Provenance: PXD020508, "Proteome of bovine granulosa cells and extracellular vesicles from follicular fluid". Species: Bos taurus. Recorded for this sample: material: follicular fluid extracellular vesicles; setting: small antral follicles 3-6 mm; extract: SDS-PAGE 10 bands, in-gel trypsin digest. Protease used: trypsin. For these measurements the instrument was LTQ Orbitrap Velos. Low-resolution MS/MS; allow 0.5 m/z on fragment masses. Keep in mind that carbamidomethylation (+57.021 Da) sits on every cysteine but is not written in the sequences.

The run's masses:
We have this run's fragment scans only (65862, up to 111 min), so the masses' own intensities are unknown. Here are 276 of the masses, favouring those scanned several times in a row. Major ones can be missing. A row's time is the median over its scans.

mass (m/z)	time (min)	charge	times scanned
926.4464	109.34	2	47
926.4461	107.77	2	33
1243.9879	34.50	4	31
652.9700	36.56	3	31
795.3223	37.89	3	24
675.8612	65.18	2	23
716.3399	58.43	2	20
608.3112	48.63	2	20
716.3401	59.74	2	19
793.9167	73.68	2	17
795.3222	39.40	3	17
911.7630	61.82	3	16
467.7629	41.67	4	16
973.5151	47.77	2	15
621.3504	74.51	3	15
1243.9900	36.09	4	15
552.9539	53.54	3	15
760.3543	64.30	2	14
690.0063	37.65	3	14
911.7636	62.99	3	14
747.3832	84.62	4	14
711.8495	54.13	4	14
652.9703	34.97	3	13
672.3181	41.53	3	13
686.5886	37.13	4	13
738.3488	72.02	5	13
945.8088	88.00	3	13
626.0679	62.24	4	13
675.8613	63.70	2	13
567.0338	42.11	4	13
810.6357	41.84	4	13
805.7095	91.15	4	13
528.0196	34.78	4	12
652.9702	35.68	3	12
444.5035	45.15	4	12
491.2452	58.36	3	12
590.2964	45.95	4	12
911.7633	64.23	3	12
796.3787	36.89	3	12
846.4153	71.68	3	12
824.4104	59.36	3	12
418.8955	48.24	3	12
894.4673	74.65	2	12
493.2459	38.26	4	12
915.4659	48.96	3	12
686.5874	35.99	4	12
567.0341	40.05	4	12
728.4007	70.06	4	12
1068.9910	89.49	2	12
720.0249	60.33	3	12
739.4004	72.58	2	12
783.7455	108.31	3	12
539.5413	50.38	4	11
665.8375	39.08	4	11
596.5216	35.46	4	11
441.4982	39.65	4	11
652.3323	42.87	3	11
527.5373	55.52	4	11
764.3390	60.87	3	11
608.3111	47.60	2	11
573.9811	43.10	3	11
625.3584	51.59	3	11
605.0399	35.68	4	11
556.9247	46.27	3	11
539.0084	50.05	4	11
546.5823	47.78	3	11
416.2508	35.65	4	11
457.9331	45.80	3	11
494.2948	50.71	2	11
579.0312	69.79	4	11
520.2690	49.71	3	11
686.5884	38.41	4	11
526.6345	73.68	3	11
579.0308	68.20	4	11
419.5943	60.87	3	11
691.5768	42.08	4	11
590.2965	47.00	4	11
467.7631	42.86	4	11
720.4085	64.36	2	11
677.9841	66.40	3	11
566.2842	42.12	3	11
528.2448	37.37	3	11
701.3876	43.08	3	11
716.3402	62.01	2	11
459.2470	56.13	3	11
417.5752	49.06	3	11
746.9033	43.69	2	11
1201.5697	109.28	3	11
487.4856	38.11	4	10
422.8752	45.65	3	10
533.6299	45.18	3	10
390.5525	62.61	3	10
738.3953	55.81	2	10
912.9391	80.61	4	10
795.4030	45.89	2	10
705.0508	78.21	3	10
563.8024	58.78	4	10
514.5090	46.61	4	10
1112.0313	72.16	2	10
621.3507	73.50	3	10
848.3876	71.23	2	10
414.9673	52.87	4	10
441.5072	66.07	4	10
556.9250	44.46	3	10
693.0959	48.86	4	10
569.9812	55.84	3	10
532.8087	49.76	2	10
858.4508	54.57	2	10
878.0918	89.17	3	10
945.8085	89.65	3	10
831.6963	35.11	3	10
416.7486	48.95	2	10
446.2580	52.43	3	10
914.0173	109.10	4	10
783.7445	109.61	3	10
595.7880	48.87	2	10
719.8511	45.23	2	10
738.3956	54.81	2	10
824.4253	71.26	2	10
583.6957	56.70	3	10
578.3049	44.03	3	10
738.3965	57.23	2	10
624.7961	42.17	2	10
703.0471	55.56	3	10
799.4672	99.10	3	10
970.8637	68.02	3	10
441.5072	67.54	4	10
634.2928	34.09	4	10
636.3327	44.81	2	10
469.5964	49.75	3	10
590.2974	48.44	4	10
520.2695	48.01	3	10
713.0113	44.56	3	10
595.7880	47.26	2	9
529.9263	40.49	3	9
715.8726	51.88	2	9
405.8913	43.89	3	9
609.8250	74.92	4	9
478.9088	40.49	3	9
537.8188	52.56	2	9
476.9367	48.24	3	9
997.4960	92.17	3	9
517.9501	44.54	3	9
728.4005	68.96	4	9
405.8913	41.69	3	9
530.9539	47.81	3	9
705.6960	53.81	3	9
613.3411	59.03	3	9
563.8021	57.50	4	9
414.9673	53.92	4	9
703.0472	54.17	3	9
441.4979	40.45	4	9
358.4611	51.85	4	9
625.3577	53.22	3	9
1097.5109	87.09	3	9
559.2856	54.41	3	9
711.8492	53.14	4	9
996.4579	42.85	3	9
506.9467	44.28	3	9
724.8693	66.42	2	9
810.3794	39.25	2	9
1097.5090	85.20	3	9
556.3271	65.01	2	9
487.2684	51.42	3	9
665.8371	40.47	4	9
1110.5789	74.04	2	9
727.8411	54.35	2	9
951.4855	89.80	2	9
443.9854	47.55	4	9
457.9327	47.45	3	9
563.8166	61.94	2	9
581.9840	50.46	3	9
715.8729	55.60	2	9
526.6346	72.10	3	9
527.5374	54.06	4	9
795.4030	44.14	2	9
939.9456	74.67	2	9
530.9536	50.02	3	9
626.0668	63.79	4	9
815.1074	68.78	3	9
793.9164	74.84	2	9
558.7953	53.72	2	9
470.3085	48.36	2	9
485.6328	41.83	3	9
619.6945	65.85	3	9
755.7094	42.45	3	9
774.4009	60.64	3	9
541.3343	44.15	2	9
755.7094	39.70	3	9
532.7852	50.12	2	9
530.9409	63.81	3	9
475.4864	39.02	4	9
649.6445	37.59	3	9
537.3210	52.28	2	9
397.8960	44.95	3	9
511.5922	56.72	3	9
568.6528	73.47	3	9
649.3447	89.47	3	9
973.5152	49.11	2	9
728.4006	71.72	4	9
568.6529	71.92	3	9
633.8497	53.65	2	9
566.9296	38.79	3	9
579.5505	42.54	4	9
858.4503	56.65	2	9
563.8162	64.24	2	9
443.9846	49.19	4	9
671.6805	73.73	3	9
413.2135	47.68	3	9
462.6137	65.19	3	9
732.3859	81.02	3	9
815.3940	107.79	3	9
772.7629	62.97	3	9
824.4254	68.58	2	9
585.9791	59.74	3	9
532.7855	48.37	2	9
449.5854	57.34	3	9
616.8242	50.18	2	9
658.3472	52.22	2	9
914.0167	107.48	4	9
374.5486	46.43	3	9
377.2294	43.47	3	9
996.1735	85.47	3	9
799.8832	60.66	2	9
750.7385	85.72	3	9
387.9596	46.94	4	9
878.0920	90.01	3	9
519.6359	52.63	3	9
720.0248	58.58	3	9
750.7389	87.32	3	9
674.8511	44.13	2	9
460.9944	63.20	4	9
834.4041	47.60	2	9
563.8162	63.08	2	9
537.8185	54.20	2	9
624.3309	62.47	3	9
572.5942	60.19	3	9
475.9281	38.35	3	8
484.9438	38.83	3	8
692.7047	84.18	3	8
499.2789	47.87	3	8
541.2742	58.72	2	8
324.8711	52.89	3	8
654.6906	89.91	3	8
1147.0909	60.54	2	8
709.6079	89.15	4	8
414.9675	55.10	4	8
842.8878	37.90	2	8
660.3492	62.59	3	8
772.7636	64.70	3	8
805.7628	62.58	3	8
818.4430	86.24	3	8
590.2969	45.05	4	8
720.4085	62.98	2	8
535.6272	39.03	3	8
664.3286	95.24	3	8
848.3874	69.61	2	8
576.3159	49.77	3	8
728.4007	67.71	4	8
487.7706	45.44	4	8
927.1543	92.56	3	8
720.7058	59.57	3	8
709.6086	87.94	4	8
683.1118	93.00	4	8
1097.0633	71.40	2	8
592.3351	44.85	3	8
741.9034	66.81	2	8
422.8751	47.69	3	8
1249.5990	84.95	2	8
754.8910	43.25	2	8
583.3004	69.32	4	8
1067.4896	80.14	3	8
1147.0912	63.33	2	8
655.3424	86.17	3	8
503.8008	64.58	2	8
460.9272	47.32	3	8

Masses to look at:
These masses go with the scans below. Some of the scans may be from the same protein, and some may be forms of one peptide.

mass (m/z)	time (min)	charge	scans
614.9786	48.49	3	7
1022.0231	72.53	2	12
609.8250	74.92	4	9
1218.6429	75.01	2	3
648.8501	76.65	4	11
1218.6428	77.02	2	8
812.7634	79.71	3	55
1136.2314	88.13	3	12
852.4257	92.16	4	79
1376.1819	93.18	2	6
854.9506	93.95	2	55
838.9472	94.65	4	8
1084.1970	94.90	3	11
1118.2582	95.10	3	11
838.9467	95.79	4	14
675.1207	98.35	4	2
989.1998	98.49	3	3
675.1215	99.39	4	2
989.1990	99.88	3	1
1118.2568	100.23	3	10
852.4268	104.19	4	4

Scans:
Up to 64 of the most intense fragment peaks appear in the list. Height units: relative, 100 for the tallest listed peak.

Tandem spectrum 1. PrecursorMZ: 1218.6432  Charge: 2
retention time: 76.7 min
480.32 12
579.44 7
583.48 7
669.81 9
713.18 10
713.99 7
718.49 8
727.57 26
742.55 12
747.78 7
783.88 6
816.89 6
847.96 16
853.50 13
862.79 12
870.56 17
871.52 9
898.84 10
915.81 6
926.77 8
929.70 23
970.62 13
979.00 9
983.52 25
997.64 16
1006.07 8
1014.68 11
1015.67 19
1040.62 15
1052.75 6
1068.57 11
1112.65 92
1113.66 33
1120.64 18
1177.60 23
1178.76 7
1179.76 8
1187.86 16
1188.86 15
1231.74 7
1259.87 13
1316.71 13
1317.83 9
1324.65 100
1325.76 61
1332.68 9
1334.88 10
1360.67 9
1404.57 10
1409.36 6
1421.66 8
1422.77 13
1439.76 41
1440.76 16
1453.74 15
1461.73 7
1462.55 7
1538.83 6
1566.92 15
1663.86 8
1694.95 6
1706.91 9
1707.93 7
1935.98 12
Plausible peptides:
  VTGIITQGARDFGHIQYVAAYR: firm, 99%
Source protein: Lactadherin (MFGE8, Q95114)
Ions assigned:
m/z 480.32: y4
m/z 579.44: y5
m/z 727.57: b14^2+
m/z 742.55: y6 or a8
m/z 783.88: b15^2+
m/z 847.96: b16^2+
m/z 853.50: y7-NH3 or y15-H2O^2+
m/z 862.79: y15^2+
m/z 870.56: y7
m/z 871.52: y7 isotope
m/z 926.77: y16^2+
m/z 929.70: b17^2+
m/z 983.52: y8
m/z 997.64: b10
m/z 1014.68: b19^2+
m/z 1112.65: b11
m/z 1113.66: b11 isotope
m/z 1120.64: y9
m/z 1177.60: y10
m/z 1178.76: y10 isotope
m/z 1231.74: a12
m/z 1316.71: b13
m/z 1317.83: b13 isotope
m/z 1324.65: y11
m/z 1325.76: y11 isotope
m/z 1421.66: y12-H2O
m/z 1422.77: y12-NH3
m/z 1439.76: y12
m/z 1440.76: y12 isotope
m/z 1453.74: b14
m/z 1538.83: a15
m/z 1566.92: b15
m/z 1694.95: b16
m/z 1706.91: y15-NH3
m/z 1707.93: y15-NH3 isotope
m/z 1935.98: y17-NH3

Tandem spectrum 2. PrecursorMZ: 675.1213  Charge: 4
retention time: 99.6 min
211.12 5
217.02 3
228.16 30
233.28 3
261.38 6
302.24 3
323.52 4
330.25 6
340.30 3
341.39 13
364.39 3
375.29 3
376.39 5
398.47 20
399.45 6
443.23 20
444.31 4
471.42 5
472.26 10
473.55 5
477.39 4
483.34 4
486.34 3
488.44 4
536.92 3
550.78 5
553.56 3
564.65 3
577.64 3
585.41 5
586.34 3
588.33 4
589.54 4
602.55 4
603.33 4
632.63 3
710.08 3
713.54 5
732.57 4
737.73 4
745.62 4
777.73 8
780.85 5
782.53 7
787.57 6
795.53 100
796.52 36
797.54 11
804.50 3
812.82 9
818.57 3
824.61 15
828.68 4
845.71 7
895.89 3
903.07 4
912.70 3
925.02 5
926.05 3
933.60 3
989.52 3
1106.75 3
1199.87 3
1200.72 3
Plausible peptides:
  INLFDTPLETQYVRLVPIICHR: firm, 99%
Source protein: Lactadherin (MFGE8, Q95114)
Ions assigned:
m/z 228.16: b2
m/z 341.39: b3
m/z 398.47: y6^2+
m/z 472.26: y3
m/z 488.44: b4
m/z 603.33: b5
m/z 713.54: y11^2+
m/z 795.53: y6
m/z 796.52: y6 isotope
m/z 824.61: y20^3+

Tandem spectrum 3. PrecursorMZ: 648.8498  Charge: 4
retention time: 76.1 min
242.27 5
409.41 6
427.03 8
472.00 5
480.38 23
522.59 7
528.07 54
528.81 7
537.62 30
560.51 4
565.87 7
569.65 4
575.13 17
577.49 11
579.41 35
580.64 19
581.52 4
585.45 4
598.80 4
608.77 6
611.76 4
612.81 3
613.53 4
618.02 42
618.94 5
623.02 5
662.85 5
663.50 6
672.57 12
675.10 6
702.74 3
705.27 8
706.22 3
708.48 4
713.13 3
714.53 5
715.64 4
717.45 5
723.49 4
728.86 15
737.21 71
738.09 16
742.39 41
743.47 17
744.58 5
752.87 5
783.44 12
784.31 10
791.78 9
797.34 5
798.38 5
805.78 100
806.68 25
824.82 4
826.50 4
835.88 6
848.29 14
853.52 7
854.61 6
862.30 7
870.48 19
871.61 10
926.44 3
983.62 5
Against scan 1, this peptide measures about 156.10 Da heavier. Shared peaks include scan 1's y4, y5, y7 and y8. Moved by the same mass, divided by the ion's charge: that scan's b14^2+ to 805.78 (b15^2+ here).
Plausible peptides:
  RVTGIITQGARDFGHIQYVAAYR: firm, 99%
Source protein: Lactadherin (MFGE8, Q95114)
Ions assigned:
m/z 409.41: y3
m/z 480.38: y4
m/z 537.62: b15^3+
m/z 575.13: b16^3+
m/z 577.49: b11^2+
m/z 579.41: y5
m/z 618.02: b17^3+ or y16^3+
m/z 662.85: y11^2+
m/z 708.48: b13^2+
m/z 728.86: b20^3+ or b14-NH3^2+
m/z 737.21: b14^2+
m/z 742.39: y6
m/z 743.47: y6 isotope
m/z 805.78: b15^2+
m/z 870.48: y7
m/z 871.61: y7 isotope
m/z 983.62: y8

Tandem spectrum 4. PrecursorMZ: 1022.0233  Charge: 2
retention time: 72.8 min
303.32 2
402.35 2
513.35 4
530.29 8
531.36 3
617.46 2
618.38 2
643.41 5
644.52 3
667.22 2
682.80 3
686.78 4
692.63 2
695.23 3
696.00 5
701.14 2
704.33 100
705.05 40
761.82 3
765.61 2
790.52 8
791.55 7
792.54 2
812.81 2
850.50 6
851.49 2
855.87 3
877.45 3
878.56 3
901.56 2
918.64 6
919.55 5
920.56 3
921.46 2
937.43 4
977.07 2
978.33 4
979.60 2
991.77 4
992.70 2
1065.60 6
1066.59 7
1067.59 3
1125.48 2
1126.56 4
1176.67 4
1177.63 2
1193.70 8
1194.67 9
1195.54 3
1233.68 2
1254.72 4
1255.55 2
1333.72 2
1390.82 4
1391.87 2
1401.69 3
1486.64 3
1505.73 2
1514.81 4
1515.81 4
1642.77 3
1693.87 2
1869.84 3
Plausible peptides:
  VAYSTDGRQFQFIQVAGR: firm, 99%
Source protein: Lactadherin (MFGE8, Q95114)
Ions assigned:
m/z 303.32: y3
m/z 402.35: y4
m/z 513.35: y5-NH3
m/z 530.29: y5
m/z 531.36: y5 isotope
m/z 643.41: y6
m/z 704.33: y12^2+
m/z 790.52: y7
m/z 850.50: b8
m/z 851.49: b8 isotope
m/z 901.56: y8-NH3
m/z 918.64: y8
m/z 1065.60: y9
m/z 1125.48: b10
m/z 1176.67: y10-NH3
m/z 1177.63: y10-NH3 isotope
m/z 1193.70: y10

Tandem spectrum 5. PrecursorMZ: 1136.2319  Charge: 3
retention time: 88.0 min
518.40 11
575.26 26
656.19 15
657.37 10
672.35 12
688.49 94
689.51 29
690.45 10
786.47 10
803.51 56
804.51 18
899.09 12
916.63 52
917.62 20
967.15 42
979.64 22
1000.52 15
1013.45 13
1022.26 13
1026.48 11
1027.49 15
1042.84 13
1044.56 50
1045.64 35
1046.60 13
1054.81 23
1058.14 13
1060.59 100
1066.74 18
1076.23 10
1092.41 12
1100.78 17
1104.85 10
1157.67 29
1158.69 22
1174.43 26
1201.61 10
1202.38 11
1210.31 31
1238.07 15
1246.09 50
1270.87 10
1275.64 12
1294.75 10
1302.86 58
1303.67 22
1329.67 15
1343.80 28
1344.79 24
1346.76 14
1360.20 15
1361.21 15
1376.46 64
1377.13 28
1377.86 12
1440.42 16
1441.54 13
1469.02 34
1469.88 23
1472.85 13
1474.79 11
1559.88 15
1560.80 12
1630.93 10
Plausible peptides:
  LDNQGKFNAWTAQTNSASEWLQIDLGSQKR: firm, 99%
Source protein: Lactadherin (MFGE8, Q95114)
Ions assigned:
m/z 518.40: y4
m/z 575.26: y5
m/z 688.49: y6
m/z 689.51: y6 isotope
m/z 786.47: b7-NH3 or y7-NH3
m/z 803.51: y7 or b7
m/z 916.63: y8
m/z 917.62: y8 isotope
m/z 967.15: y17^2+
m/z 1022.26: y18-H2O^2+ or y27^3+
m/z 1044.56: y9
m/z 1045.64: y9 isotope
m/z 1060.59: y28^3+
m/z 1066.74: y19^2+
m/z 1157.67: y10
m/z 1158.69: y10 isotope
m/z 1210.31: y21^2+
m/z 1246.09: b22^2+ or y22^2+
m/z 1275.64: b11
m/z 1302.86: y23^2+ or b23^2+
m/z 1329.67: b12-NH3
m/z 1343.80: y11
m/z 1344.79: y11 isotope
m/z 1346.76: b12
m/z 1360.20: b24^2+
m/z 1376.46: y24^2+
m/z 1440.42: y25^2+
m/z 1469.02: y26^2+
m/z 1472.85: y12
m/z 1474.79: b13
m/z 1559.88: y13
m/z 1560.80: y13 isotope
m/z 1630.93: y14

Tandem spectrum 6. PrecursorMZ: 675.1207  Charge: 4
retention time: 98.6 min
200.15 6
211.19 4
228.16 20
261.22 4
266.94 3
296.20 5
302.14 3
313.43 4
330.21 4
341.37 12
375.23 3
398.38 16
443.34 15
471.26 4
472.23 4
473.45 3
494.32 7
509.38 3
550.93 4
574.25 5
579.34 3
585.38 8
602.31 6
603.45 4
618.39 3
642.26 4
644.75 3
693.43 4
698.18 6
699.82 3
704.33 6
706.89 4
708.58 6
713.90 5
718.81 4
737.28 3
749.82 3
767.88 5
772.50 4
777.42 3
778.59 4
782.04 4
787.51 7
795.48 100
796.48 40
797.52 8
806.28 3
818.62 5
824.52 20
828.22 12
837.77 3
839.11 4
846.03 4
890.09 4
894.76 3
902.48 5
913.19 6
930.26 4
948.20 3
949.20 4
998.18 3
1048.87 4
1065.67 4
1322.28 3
The same precursor as scan 2. Recurring here: scan 2's b2, b3, y6, y6^2+ and y20^3+.
Plausible peptides:
  INLFDTPLETQYVRLVPIICHR: firm, 99%
Source protein: Lactadherin (MFGE8, Q95114)
Ions assigned:
m/z 200.15: a2
m/z 211.19: b2-NH3
m/z 228.16: b2
m/z 341.37: b3
m/z 398.38: y6^2+
m/z 471.26: b4-NH3
m/z 704.33: b6
m/z 795.48: y6
m/z 796.48: y6 isotope
m/z 824.52: y20^3+
m/z 828.22: y13^2+
m/z 846.03: b14^2+
m/z 902.48: b15^2+
m/z 949.20: y15^2+

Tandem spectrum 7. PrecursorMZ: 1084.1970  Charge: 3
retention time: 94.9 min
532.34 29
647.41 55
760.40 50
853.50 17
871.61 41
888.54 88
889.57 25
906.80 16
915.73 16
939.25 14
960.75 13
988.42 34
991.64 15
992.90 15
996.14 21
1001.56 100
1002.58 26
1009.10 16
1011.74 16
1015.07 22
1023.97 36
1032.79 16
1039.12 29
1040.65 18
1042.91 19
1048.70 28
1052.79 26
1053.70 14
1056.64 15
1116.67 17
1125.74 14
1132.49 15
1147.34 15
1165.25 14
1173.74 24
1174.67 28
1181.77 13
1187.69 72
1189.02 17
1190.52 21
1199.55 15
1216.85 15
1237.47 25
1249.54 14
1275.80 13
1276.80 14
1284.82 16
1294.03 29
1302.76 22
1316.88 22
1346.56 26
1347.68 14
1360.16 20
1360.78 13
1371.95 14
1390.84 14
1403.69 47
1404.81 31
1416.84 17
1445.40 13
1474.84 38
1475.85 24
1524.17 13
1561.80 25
Against scan 5, the neutral mass is about 156.10 Da lighter. Recurring here: that scan's b11, b12 and b24^2+. Moved by the same mass: scan 5's y6 to 532.34 (y5 here), y8 to 760.40 (y7 here), y9 to 888.54 (y8 here), y10 to 1001.56 (y9 here), y11 to 1187.69 (y10 here).
Plausible peptides:
  LDNQGKFNAWTAQTNSASEWLQIDLGSQK: firm, 99%
Source protein: Lactadherin (MFGE8, Q95114)
Ions assigned:
m/z 532.34: y5
m/z 647.41: y6
m/z 760.40: y7
m/z 888.54: y8
m/z 889.57: y8 isotope
m/z 988.42: b9 or y18^2+
m/z 1001.56: y9
m/z 1002.58: y9 isotope
m/z 1032.79: b19^2+
m/z 1039.12: y19^2+
m/z 1116.67: b20-H2O^2+
m/z 1125.74: b20^2+
m/z 1132.49: y20^2+
m/z 1174.67: b10
m/z 1187.69: y10
m/z 1275.80: b11
m/z 1302.76: b23^2+
m/z 1316.88: y11
m/z 1346.56: b12
m/z 1347.68: b12 isotope
m/z 1360.16: b24^2+
m/z 1390.84: y25^2+
m/z 1403.69: y12
m/z 1404.81: y12 isotope
m/z 1416.84: b25^2+
m/z 1445.40: b26^2+
m/z 1474.84: y13
m/z 1475.85: y13 isotope
m/z 1561.80: y14

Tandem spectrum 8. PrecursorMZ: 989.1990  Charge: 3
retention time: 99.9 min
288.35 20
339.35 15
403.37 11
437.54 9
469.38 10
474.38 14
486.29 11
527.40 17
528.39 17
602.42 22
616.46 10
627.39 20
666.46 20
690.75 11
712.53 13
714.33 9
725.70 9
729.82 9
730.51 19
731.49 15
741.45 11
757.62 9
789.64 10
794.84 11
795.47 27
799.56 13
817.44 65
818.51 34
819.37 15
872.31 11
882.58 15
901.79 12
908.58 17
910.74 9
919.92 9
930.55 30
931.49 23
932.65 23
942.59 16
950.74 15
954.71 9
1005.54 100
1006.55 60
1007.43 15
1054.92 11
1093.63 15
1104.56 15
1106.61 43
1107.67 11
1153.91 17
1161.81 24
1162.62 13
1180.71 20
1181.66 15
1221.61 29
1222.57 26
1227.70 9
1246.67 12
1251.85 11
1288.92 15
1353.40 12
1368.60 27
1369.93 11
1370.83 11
Plausible peptides:
  IFIGNVNNSGLKINLFDTPLETQYVR: firm, 99%
Source protein: Lactadherin (MFGE8, Q95114)
Ions assigned:
m/z 627.39: b6-NH3
m/z 666.46: y5
m/z 741.45: b7-NH3 or y12^2+
m/z 795.47: y6
m/z 799.56: b15^2+
m/z 908.58: y7
m/z 930.55: b17^2+
m/z 1005.54: y8
m/z 1006.55: y8 isotope
m/z 1104.56: y19^2+
m/z 1106.61: y9
m/z 1107.67: y9 isotope
m/z 1161.81: y20^2+
m/z 1221.61: y10
m/z 1222.57: y10 isotope
m/z 1353.40: y24^2+
m/z 1368.60: y11
m/z 1370.83: b13

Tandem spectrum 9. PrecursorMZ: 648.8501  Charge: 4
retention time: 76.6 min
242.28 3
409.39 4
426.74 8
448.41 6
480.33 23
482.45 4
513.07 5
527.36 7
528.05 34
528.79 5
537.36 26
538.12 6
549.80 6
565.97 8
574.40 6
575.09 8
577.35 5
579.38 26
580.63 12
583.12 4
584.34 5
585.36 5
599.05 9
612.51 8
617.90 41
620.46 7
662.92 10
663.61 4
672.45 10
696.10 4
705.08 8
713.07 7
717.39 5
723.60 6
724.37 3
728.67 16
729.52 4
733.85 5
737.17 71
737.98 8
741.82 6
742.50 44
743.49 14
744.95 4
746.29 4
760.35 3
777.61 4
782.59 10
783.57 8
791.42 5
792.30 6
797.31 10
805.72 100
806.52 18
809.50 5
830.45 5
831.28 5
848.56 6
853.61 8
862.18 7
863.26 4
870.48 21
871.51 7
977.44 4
The same precursor as scan 3 and at about the same time. The peaks in common include scan 3's b15^3+, b16^3+, y3, y4, y5, y6, y7 and y11^2+.
Plausible peptides:
  RVTGIITQGARDFGHIQYVAAYR: firm, 99%
Source protein: Lactadherin (MFGE8, Q95114)
Ions assigned:
m/z 409.39: y3
m/z 480.33: y4
m/z 527.36: b5
m/z 537.36: b15^3+
m/z 575.09: b16^3+
m/z 577.35: b11^2+
m/z 579.38: y5
m/z 617.90: b17^3+
m/z 662.92: y11^2+
m/z 672.45: b18^3+
m/z 737.17: b14^2+
m/z 742.50: y6
m/z 743.49: y6 isotope
m/z 805.72: b15^2+
m/z 870.48: y7
m/z 871.51: y7 isotope

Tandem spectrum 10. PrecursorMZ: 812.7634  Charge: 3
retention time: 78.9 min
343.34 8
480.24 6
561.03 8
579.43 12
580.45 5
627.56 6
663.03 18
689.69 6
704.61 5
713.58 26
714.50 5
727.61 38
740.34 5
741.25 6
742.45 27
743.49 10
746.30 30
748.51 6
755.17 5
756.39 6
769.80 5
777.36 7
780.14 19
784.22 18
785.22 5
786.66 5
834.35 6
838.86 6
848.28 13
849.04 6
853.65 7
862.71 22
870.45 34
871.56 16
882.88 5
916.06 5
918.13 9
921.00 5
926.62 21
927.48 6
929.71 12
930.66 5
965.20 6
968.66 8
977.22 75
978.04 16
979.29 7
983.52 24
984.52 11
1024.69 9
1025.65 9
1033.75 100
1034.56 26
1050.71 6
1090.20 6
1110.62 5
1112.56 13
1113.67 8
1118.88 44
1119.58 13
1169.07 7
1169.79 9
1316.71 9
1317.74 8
The same neutral mass as scan 1, at another charge, but 2 min later. Shared peaks include scan 1's b16^2+, b17^2+, y4, y5, y7, y8, y15^2+ and y16^2+.
Plausible peptides:
  VTGIITQGARDFGHIQYVAAYR: firm, 99%
Source protein: Lactadherin (MFGE8, Q95114)
Ions assigned:
m/z 343.34: a4
m/z 480.24: y4
m/z 561.03: y9^2+
m/z 579.43: y5
m/z 580.45: y5 isotope
m/z 663.03: y11^2+
m/z 713.58: b7
m/z 714.50: b7 isotope
m/z 727.61: b14^2+
m/z 742.45: y6
m/z 743.49: y6 isotope
m/z 746.30: y20^3+
m/z 780.14: y21^3+
m/z 784.22: b15^2+
m/z 848.28: b16^2+
m/z 862.71: y15^2+
m/z 870.45: y7
m/z 871.56: y7 isotope
m/z 926.62: y16^2+
m/z 929.71: b17^2+
m/z 977.22: y17^2+
m/z 983.52: y8
m/z 984.52: y8 isotope
m/z 1024.69: y18-H2O^2+
m/z 1033.75: y18^2+
m/z 1090.20: y19^2+
m/z 1112.56: b11
m/z 1113.67: b11 isotope
m/z 1118.88: y20^2+
m/z 1169.07: y21^2+
m/z 1316.71: b13
m/z 1317.74: b13 isotope

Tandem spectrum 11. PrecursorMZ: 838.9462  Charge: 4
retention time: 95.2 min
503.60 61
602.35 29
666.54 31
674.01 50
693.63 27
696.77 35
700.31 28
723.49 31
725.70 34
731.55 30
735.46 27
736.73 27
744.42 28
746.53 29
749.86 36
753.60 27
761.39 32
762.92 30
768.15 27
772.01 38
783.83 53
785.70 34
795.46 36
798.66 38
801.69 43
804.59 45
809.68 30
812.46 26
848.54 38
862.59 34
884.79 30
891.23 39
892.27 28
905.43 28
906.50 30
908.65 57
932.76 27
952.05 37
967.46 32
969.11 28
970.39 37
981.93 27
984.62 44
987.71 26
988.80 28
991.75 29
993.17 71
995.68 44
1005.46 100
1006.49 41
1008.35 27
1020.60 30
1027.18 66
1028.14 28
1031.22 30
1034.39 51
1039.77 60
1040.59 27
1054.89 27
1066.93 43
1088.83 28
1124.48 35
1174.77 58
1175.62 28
Against scan 8, the neutral mass is about 387.18 Da heavier. Recurring here: that scan's y5, y6, y7 and y8. Shifted by that mass, divided by the ion's charge: scan 8's b15^2+ to 993.17 (b19^2+ here), b17^2+ to 1124.48 (b21^2+ here).
Plausible peptides:
  SGDKIFIGNVNNSGLKINLFDTPLETQYVR: firm, 99%
Source protein: Lactadherin (MFGE8, Q95114)
Ions assigned:
m/z 666.54: y5
m/z 674.01: b13^2+
m/z 761.39: b7
m/z 795.46: y6
m/z 908.65: y7
m/z 993.17: b19^2+
m/z 1005.46: y8
m/z 1006.49: y8 isotope
m/z 1066.93: b20^2+
m/z 1124.48: b21^2+
m/z 1174.77: b22^2+

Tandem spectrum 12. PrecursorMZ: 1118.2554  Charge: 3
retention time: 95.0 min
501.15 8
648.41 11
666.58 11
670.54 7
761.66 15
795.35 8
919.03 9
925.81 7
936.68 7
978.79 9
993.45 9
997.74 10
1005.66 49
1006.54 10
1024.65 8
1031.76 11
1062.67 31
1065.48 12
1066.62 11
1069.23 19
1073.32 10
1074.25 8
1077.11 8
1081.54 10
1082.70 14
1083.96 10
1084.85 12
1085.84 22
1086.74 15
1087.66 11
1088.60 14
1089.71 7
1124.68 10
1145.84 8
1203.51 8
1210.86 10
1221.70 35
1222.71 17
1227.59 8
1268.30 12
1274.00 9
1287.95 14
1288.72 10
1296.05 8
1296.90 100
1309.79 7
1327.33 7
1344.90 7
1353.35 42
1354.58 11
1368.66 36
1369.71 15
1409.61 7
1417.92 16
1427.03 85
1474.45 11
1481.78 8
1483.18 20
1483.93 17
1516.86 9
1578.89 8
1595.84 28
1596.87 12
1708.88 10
The same neutral mass as scan 11, in a different charge state and at about the same time. Recurring here: that scan's b7, b19^2+, y5, y6 and y8.
Plausible peptides:
  SGDKIFIGNVNNSGLKINLFDTPLETQYVR: firm, 99%
Source protein: Lactadherin (MFGE8, Q95114)
Ions assigned:
m/z 501.15: b5
m/z 648.41: b6
m/z 666.58: y5
m/z 761.66: b7
m/z 795.35: y6
m/z 919.03: y15^2+
m/z 936.68: b18^2+
m/z 993.45: b19^2+
m/z 1005.66: y8
m/z 1006.54: y8 isotope
m/z 1031.76: b10
m/z 1088.60: y9-H2O
m/z 1145.84: b11
m/z 1221.70: y10
m/z 1222.71: y10 isotope
m/z 1268.30: y22^2+
m/z 1287.95: y23-H2O^2+
m/z 1296.90: y23^2+
m/z 1353.35: y24^2+
m/z 1368.66: y11
m/z 1369.71: y11 isotope
m/z 1417.92: y25-H2O^2+
m/z 1427.03: y25^2+
m/z 1474.45: y26-H2O^2+
m/z 1481.78: y12
m/z 1483.18: y26^2+
m/z 1516.86: b15
m/z 1578.89: y13-NH3
m/z 1595.84: y13
m/z 1596.87: y13 isotope
m/z 1708.88: y14

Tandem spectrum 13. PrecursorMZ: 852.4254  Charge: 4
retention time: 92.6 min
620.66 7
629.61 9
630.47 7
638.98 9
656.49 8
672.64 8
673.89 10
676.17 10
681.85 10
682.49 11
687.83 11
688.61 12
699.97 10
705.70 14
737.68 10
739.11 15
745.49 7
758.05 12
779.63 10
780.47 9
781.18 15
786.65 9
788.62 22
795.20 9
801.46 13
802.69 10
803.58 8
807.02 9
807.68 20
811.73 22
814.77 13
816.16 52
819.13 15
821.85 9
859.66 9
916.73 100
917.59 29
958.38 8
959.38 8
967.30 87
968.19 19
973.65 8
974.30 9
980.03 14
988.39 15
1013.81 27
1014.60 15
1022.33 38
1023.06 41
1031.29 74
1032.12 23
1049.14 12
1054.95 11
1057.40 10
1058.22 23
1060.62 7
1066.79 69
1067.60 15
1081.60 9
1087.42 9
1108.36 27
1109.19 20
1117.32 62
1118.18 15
Same neutral mass as scan 5, at another charge, but 5 min later. Shared peaks include scan 5's y6, y17^2+, y19^2+ and y28^3+.
Plausible peptides:
  LDNQGKFNAWTAQTNSASEWLQIDLGSQKR: firm, 99%
Source protein: Lactadherin (MFGE8, Q95114)
Ions assigned:
m/z 656.49: b6
m/z 688.61: y6
m/z 745.49: y20^3+
m/z 816.16: y14^2+
m/z 859.66: y15^2+
m/z 916.73: y8 or y16^2+
m/z 967.30: y17^2+
m/z 1022.33: y27^3+ or y18-H2O^2+
m/z 1031.29: y18^2+
m/z 1060.62: y28^3+
m/z 1066.79: y19^2+
m/z 1117.32: y20^2+

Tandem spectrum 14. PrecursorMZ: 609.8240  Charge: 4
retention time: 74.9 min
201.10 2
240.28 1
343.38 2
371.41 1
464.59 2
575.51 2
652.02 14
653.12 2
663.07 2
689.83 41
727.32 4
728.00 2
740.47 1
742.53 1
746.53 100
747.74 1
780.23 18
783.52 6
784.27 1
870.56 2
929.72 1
The same neutral mass as scan 10, in a different charge state, but 4 min earlier. Recurring here: scan 10's y11^2+, y20^3+ and y21^3+.
Plausible peptides:
  VTGIITQGARDFGHIQYVAAYR: firm, 99%
Source protein: Lactadherin (MFGE8, Q95114)
Ions assigned:
m/z 201.10: b2
m/z 652.02: y17^3+
m/z 663.07: y11^2+
m/z 689.83: y18^3+
m/z 746.53: y20^3+
m/z 780.23: y21^3+

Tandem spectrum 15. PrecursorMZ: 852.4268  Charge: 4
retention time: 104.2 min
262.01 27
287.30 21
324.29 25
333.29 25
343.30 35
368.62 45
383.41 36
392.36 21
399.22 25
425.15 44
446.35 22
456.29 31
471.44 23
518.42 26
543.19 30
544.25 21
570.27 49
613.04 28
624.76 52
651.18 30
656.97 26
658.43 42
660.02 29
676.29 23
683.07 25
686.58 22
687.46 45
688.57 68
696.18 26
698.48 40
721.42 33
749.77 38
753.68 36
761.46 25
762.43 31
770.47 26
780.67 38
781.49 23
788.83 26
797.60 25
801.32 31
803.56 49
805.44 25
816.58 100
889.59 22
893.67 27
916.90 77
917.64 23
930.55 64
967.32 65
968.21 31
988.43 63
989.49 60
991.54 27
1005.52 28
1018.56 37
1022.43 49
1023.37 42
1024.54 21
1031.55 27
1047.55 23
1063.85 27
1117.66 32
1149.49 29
The same neutral mass as scan 5, at another charge, but 16 min later. Shared peaks include that scan's y4, y6 and y17^2+.
Plausible peptides:
  LDNQGKFNAWTAQTNSASEWLQIDLGSQKR: good, 90%
Source protein: Lactadherin (MFGE8, Q95114)
Ions assigned:
m/z 343.30: b3
m/z 471.44: b4
m/z 518.42: y4
m/z 688.57: y6
m/z 780.67: y13^2+
m/z 803.56: y7 or b7
m/z 916.90: y16^2+
m/z 917.64: b8
m/z 967.32: y17^2+

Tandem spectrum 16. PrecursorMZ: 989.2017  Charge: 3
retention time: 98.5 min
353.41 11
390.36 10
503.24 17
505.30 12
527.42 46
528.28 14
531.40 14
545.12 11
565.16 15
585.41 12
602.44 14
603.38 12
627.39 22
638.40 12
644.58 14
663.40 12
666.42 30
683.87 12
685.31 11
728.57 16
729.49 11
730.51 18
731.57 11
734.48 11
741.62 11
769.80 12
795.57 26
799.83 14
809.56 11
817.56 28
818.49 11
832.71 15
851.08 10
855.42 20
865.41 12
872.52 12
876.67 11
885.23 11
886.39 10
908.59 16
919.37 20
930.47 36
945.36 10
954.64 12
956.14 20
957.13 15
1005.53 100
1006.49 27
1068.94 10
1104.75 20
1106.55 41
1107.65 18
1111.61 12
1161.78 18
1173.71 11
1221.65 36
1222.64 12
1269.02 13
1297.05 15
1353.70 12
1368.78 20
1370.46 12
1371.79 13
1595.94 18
The same precursor as scan 8. Shared peaks include scan 8's y6, y7, y8, y9, y10, y11, y19^2+ and y20^2+.
Plausible peptides:
  IFIGNVNNSGLKINLFDTPLETQYVR: firm, 99%
Source protein: Lactadherin (MFGE8, Q95114)
Ions assigned:
m/z 527.42: b5-H2O
m/z 528.28: b5-H2O isotope
m/z 627.39: b6-NH3
m/z 644.58: b6
m/z 666.42: y5
m/z 730.51: a7
m/z 795.57: y6
m/z 799.83: b15^2+
m/z 855.42: b8-NH3 or y14^2+
m/z 872.52: b8
m/z 908.59: y7
m/z 919.37: y15^2+
m/z 930.47: b17^2+
m/z 1005.53: y8
m/z 1006.49: y8 isotope
m/z 1104.75: y19^2+
m/z 1106.55: y9
m/z 1107.65: y9 isotope
m/z 1111.61: b11-H2O
m/z 1161.78: y20^2+
m/z 1221.65: y10
m/z 1222.64: y10 isotope
m/z 1297.05: y23^2+
m/z 1368.78: y11
m/z 1595.94: y13

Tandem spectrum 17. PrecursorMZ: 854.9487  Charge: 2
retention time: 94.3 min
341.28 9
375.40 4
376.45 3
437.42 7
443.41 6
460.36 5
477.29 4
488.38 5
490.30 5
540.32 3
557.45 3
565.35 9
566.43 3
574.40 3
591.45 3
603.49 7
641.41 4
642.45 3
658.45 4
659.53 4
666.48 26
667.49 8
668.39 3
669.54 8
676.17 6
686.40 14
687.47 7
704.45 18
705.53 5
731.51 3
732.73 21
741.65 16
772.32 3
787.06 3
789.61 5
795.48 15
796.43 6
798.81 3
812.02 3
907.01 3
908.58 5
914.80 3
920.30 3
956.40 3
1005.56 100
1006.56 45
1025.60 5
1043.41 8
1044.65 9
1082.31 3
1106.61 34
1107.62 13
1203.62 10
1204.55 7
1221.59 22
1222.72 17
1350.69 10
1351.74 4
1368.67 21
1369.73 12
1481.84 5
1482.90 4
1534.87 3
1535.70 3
Against scan 2, the neutral mass is about 988.57 Da lighter. Recurring here: scan 2's b3, b4 and b5.
Plausible peptides:
  INLFDTPLETQYVR: firm, 99%
Source protein: Lactadherin (MFGE8, Q95114)
Ions assigned:
m/z 341.28: b3
m/z 437.42: y3
m/z 460.36: a4
m/z 488.38: b4
m/z 565.35: y4
m/z 566.43: y4 isotope
m/z 603.49: b5
m/z 666.48: y5
m/z 667.49: y5 isotope
m/z 686.40: b6-H2O
m/z 704.45: b6
m/z 705.53: b6 isotope
m/z 741.65: y12^2+
m/z 795.48: y6
m/z 796.43: y6 isotope
m/z 908.58: y7
m/z 1005.56: y8
m/z 1006.56: y8 isotope
m/z 1025.60: b9-H2O
m/z 1106.61: y9
m/z 1107.62: y9 isotope
m/z 1203.62: y10-H2O
m/z 1221.59: y10
m/z 1222.72: y10 isotope
m/z 1350.69: y11-H2O
m/z 1368.67: y11
m/z 1369.73: y11 isotope
m/z 1481.84: y12
m/z 1482.90: y12 isotope
m/z 1534.87: b13
m/z 1535.70: b13 isotope

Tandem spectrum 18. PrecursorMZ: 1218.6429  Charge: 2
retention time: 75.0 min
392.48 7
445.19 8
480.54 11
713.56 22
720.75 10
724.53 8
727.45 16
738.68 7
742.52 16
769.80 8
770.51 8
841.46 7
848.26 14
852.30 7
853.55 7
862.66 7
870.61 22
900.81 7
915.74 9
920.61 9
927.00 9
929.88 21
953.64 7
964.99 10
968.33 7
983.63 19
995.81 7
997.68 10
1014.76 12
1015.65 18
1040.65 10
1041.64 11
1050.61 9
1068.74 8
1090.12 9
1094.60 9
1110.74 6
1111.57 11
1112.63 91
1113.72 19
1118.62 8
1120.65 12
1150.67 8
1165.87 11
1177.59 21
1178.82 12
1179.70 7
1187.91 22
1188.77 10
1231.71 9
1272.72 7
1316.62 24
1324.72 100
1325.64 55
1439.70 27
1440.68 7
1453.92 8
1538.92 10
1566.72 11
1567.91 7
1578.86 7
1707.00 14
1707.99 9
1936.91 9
Same precursor as scan 1, but 2 min earlier. The peaks in common include scan 1's y4, y7, y8, y9, y10, y11, y12 and y15^2+.
Plausible peptides:
  VTGIITQGARDFGHIQYVAAYR: firm, 99%
Source protein: Lactadherin (MFGE8, Q95114)
Ions assigned:
m/z 480.54: y4
m/z 713.56: b7
m/z 720.75: y12^2+
m/z 724.53: y6-H2O
m/z 727.45: b14^2+
m/z 742.52: y6 or a8
m/z 770.51: b8
m/z 841.46: b9
m/z 848.26: b16^2+
m/z 862.66: y15^2+
m/z 870.61: y7
m/z 983.63: y8
m/z 997.68: b10
m/z 1014.76: b19^2+
m/z 1090.12: y19^2+
m/z 1094.60: b11-H2O
m/z 1112.63: b11
m/z 1113.72: b11 isotope
m/z 1118.62: y20^2+
m/z 1120.65: y9
m/z 1177.59: y10
m/z 1231.71: a12
m/z 1316.62: b13
m/z 1324.72: y11
m/z 1325.64: y11 isotope
m/z 1439.70: y12
m/z 1440.68: y12 isotope
m/z 1453.92: b14
m/z 1538.92: a15
m/z 1566.72: b15
m/z 1567.91: b15 isotope
m/z 1578.86: y13-NH3
m/z 1707.00: y15-NH3
m/z 1707.99: y15-NH3 isotope

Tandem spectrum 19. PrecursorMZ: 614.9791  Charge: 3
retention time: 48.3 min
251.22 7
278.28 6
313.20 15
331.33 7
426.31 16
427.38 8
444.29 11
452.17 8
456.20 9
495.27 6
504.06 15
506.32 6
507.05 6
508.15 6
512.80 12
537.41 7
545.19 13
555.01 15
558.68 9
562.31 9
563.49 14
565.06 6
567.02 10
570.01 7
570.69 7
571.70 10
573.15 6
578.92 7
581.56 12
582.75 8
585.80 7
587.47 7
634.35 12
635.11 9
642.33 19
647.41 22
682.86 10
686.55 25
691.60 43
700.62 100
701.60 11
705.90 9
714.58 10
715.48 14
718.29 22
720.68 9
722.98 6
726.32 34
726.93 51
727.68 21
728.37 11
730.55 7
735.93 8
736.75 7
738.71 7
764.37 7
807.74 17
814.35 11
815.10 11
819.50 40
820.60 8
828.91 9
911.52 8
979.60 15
Plausible peptides:
  DNTIPNKQITASSYYK: firm, 99%
Source protein: Lactadherin (MFGE8, Q95114)
Ions assigned:
m/z 313.20: b3-H2O
m/z 331.33: b3
m/z 426.31: b4-H2O
m/z 444.29: b4
m/z 456.20: b8^2+ or y3-NH3
m/z 504.06: b9-H2O^2+
m/z 512.80: b9^2+
m/z 563.49: b10^2+
m/z 642.33: b12^2+
m/z 647.41: y5
m/z 691.60: y12-H2O^2+
m/z 700.62: y12^2+
m/z 718.29: y6
m/z 807.74: y14^2+
m/z 819.50: y7
m/z 820.60: y7 isotope
m/z 911.52: b8

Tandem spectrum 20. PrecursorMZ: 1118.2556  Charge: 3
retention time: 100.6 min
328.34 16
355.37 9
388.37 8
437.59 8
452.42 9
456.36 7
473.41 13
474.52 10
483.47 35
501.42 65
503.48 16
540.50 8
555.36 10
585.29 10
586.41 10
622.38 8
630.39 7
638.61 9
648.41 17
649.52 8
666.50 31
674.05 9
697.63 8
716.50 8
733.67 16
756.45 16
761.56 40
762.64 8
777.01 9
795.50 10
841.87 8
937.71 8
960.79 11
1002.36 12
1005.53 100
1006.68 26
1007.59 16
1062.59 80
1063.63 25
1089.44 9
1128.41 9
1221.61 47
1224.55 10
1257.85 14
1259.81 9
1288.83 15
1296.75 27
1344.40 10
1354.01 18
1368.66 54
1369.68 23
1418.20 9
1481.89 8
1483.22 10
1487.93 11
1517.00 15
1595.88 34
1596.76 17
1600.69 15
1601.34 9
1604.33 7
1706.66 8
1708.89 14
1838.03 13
The same precursor as scan 12, but 6 min later. Shared peaks include scan 12's y8, y10, y11, y12, y13, y14, y23^2+ and y26^2+.
Plausible peptides:
  SGDKIFIGNVNNSGLKINLFDTPLETQYVR: firm, 99%
Source protein: Lactadherin (MFGE8, Q95114)
Ions assigned:
m/z 388.37: b4
m/z 473.41: a5
m/z 483.47: b5-H2O
m/z 501.42: b5
m/z 503.48: y8^2+
m/z 648.41: b6
m/z 649.52: b6 isotope
m/z 666.50: y5
m/z 674.05: b13^2+
m/z 761.56: b7
m/z 762.64: b7 isotope
m/z 795.50: y6
m/z 1005.53: y8
m/z 1006.68: y8 isotope
m/z 1089.44: y29^3+ or y9-NH3
m/z 1221.61: y10
m/z 1296.75: y23^2+
m/z 1344.40: b25^2+ or y24-H2O^2+
m/z 1368.66: y11
m/z 1369.68: y11 isotope
m/z 1481.89: y12
m/z 1483.22: y26^2+
m/z 1517.00: b15
m/z 1595.88: y13
m/z 1596.76: y13 isotope
m/z 1708.89: y14

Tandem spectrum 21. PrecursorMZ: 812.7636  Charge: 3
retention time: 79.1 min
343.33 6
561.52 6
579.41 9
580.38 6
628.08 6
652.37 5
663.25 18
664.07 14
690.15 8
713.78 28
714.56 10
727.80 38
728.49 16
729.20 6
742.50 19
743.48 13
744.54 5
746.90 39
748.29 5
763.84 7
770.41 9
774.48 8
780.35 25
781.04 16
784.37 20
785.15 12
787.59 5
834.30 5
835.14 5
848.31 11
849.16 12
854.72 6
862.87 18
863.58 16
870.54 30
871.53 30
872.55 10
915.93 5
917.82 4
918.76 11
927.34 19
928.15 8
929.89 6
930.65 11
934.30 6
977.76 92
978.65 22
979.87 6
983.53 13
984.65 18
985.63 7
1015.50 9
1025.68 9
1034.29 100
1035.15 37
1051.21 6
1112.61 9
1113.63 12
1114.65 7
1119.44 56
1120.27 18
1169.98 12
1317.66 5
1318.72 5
The same precursor as scan 10 and at about the same time. The peaks in common include that scan's b16^2+, b17^2+, y5, y6, y7, y8, y11^2+ and y15^2+.
Plausible peptides:
  VTGIITQGARDFGHIQYVAAYR: good, 90%
Source protein: Lactadherin (MFGE8, Q95114)
Ions assigned:
m/z 343.33: a4
m/z 579.41: y5
m/z 663.25: y11^2+
m/z 727.80: b14^2+
m/z 742.50: y6
m/z 770.41: b8
m/z 784.37: b15^2+
m/z 834.30: y14^2+
m/z 848.31: b16^2+
m/z 862.87: y15^2+
m/z 870.54: y7
m/z 929.89: b17^2+
m/z 983.53: y8
m/z 1112.61: b11

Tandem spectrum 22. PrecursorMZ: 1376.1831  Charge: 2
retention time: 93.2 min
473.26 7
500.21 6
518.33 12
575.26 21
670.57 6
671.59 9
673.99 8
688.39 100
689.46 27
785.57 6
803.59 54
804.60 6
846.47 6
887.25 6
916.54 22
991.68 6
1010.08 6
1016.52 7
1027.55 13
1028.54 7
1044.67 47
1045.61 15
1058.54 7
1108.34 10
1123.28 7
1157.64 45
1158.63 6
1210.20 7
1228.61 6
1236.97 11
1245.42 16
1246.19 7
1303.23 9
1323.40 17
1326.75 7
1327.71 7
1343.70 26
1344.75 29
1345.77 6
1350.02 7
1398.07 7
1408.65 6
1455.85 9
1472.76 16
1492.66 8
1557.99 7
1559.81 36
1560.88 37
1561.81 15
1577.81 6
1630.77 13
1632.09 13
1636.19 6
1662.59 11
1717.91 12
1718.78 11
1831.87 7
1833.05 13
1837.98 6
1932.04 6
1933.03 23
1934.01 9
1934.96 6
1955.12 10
Compared with scan 5, this peptide measures about 655.32 Da lighter. Shared peaks include that scan's y8, y9, y10, y11, y12, y13, y14 and y21^2+.
Plausible peptides:
  FNAWTAQTNSASEWLQIDLGSQKR: firm, 99%
Source protein: Lactadherin (MFGE8, Q95114)
Ions assigned:
m/z 500.21: y4-H2O
m/z 518.33: y4
m/z 575.26: y5
m/z 688.39: y6
m/z 689.46: y6 isotope
m/z 803.59: y7
m/z 804.60: y7 isotope
m/z 916.54: y8
m/z 1016.52: b9-H2O
m/z 1027.55: y9-NH3
m/z 1028.54: y9-NH3 isotope
m/z 1044.67: y9
m/z 1045.61: y9 isotope
m/z 1157.64: y10
m/z 1158.63: y10 isotope
m/z 1210.20: y21^2+
m/z 1326.75: y11-NH3
m/z 1327.71: y11-NH3 isotope
m/z 1343.70: y11
m/z 1408.65: b13
m/z 1455.85: y12-NH3
m/z 1472.76: y12
m/z 1559.81: y13
m/z 1560.88: y13 isotope
m/z 1630.77: y14
m/z 1717.91: y15
m/z 1718.78: y15 isotope
m/z 1831.87: y16
m/z 1933.03: y17
m/z 1934.01: y17 isotope

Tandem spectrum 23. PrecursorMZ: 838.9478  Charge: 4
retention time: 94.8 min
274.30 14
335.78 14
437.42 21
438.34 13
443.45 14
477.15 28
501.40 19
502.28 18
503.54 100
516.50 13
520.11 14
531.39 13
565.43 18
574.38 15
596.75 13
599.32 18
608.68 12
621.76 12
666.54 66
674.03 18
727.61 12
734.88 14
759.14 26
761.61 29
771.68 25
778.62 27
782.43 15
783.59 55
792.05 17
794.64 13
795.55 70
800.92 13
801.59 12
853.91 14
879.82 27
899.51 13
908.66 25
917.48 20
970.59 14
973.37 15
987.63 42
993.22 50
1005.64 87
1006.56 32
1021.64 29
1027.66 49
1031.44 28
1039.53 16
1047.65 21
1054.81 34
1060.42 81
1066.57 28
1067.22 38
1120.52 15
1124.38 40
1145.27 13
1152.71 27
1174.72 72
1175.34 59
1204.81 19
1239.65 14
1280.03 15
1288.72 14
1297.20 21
Same precursor as scan 11 and at about the same time. Shared peaks include that scan's b19^2+, b20^2+, b21^2+, b22^2+, y5, y6, y7 and y8.
Plausible peptides:
  SGDKIFIGNVNNSGLKINLFDTPLETQYVR: firm, 99%
Source protein: Lactadherin (MFGE8, Q95114)
Ions assigned:
m/z 274.30: y2
m/z 437.42: y3
m/z 501.40: b5
m/z 503.54: y8^2+
m/z 516.50: b10^2+
m/z 565.43: y4
m/z 666.54: y5
m/z 674.03: b13^2+
m/z 759.14: b15^2+
m/z 761.61: b7
m/z 783.59: b22^3+
m/z 795.55: y6
m/z 801.59: b8-NH3
m/z 853.91: b24^3+
m/z 879.82: b17^2+
m/z 908.66: y7
m/z 987.63: y8-H2O
m/z 993.22: b19^2+
m/z 1005.64: y8
m/z 1006.56: y8 isotope
m/z 1027.66: b28^3+
m/z 1047.65: y18^2+
m/z 1060.42: b29^3+
m/z 1066.57: b20^2+
m/z 1124.38: b21^2+
m/z 1174.72: b22^2+
m/z 1280.03: b24^2+

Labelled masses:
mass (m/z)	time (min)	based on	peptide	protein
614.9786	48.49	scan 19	DNTIPNKQITASSYYK	MFGE8
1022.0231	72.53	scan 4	VAYSTDGRQFQFIQVAGR	MFGE8
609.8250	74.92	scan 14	VTGIITQGARDFGHIQYVAAYR	MFGE8
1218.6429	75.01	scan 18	VTGIITQGARDFGHIQYVAAYR	MFGE8
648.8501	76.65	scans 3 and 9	RVTGIITQGARDFGHIQYVAAYR	MFGE8
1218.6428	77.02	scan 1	VTGIITQGARDFGHIQYVAAYR	MFGE8
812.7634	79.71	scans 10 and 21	VTGIITQGARDFGHIQYVAAYR	MFGE8
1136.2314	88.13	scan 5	LDNQGKFNAWTAQTNSASEWLQIDLGSQKR	MFGE8
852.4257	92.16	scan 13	LDNQGKFNAWTAQTNSASEWLQIDLGSQKR	MFGE8
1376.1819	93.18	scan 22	FNAWTAQTNSASEWLQIDLGSQKR	MFGE8
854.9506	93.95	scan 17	INLFDTPLETQYVR	MFGE8
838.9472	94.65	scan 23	SGDKIFIGNVNNSGLKINLFDTPLETQYVR	MFGE8
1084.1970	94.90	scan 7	LDNQGKFNAWTAQTNSASEWLQIDLGSQK	MFGE8
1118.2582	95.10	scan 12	SGDKIFIGNVNNSGLKINLFDTPLETQYVR	MFGE8
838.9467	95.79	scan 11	SGDKIFIGNVNNSGLKINLFDTPLETQYVR	MFGE8
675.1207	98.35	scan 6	INLFDTPLETQYVRLVPIICHR	MFGE8
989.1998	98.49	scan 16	IFIGNVNNSGLKINLFDTPLETQYVR	MFGE8
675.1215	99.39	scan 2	INLFDTPLETQYVRLVPIICHR	MFGE8
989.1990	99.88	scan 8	IFIGNVNNSGLKINLFDTPLETQYVR	MFGE8
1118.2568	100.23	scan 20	SGDKIFIGNVNNSGLKINLFDTPLETQYVR	MFGE8
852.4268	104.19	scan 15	LDNQGKFNAWTAQTNSASEWLQIDLGSQKR	MFGE8

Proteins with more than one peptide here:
- Scans 1, 2, 3, 4, 5, 6, 7, 8, 9, 10, 11, 12, 13, 14, 15, 16, 17, 18, 19, 20, 21, 22 and 23: 11 peptides of Lactadherin (MFGE8, Q95114). These scans cover residues 199-254, 278-293 and 309-360 of its 427 residues.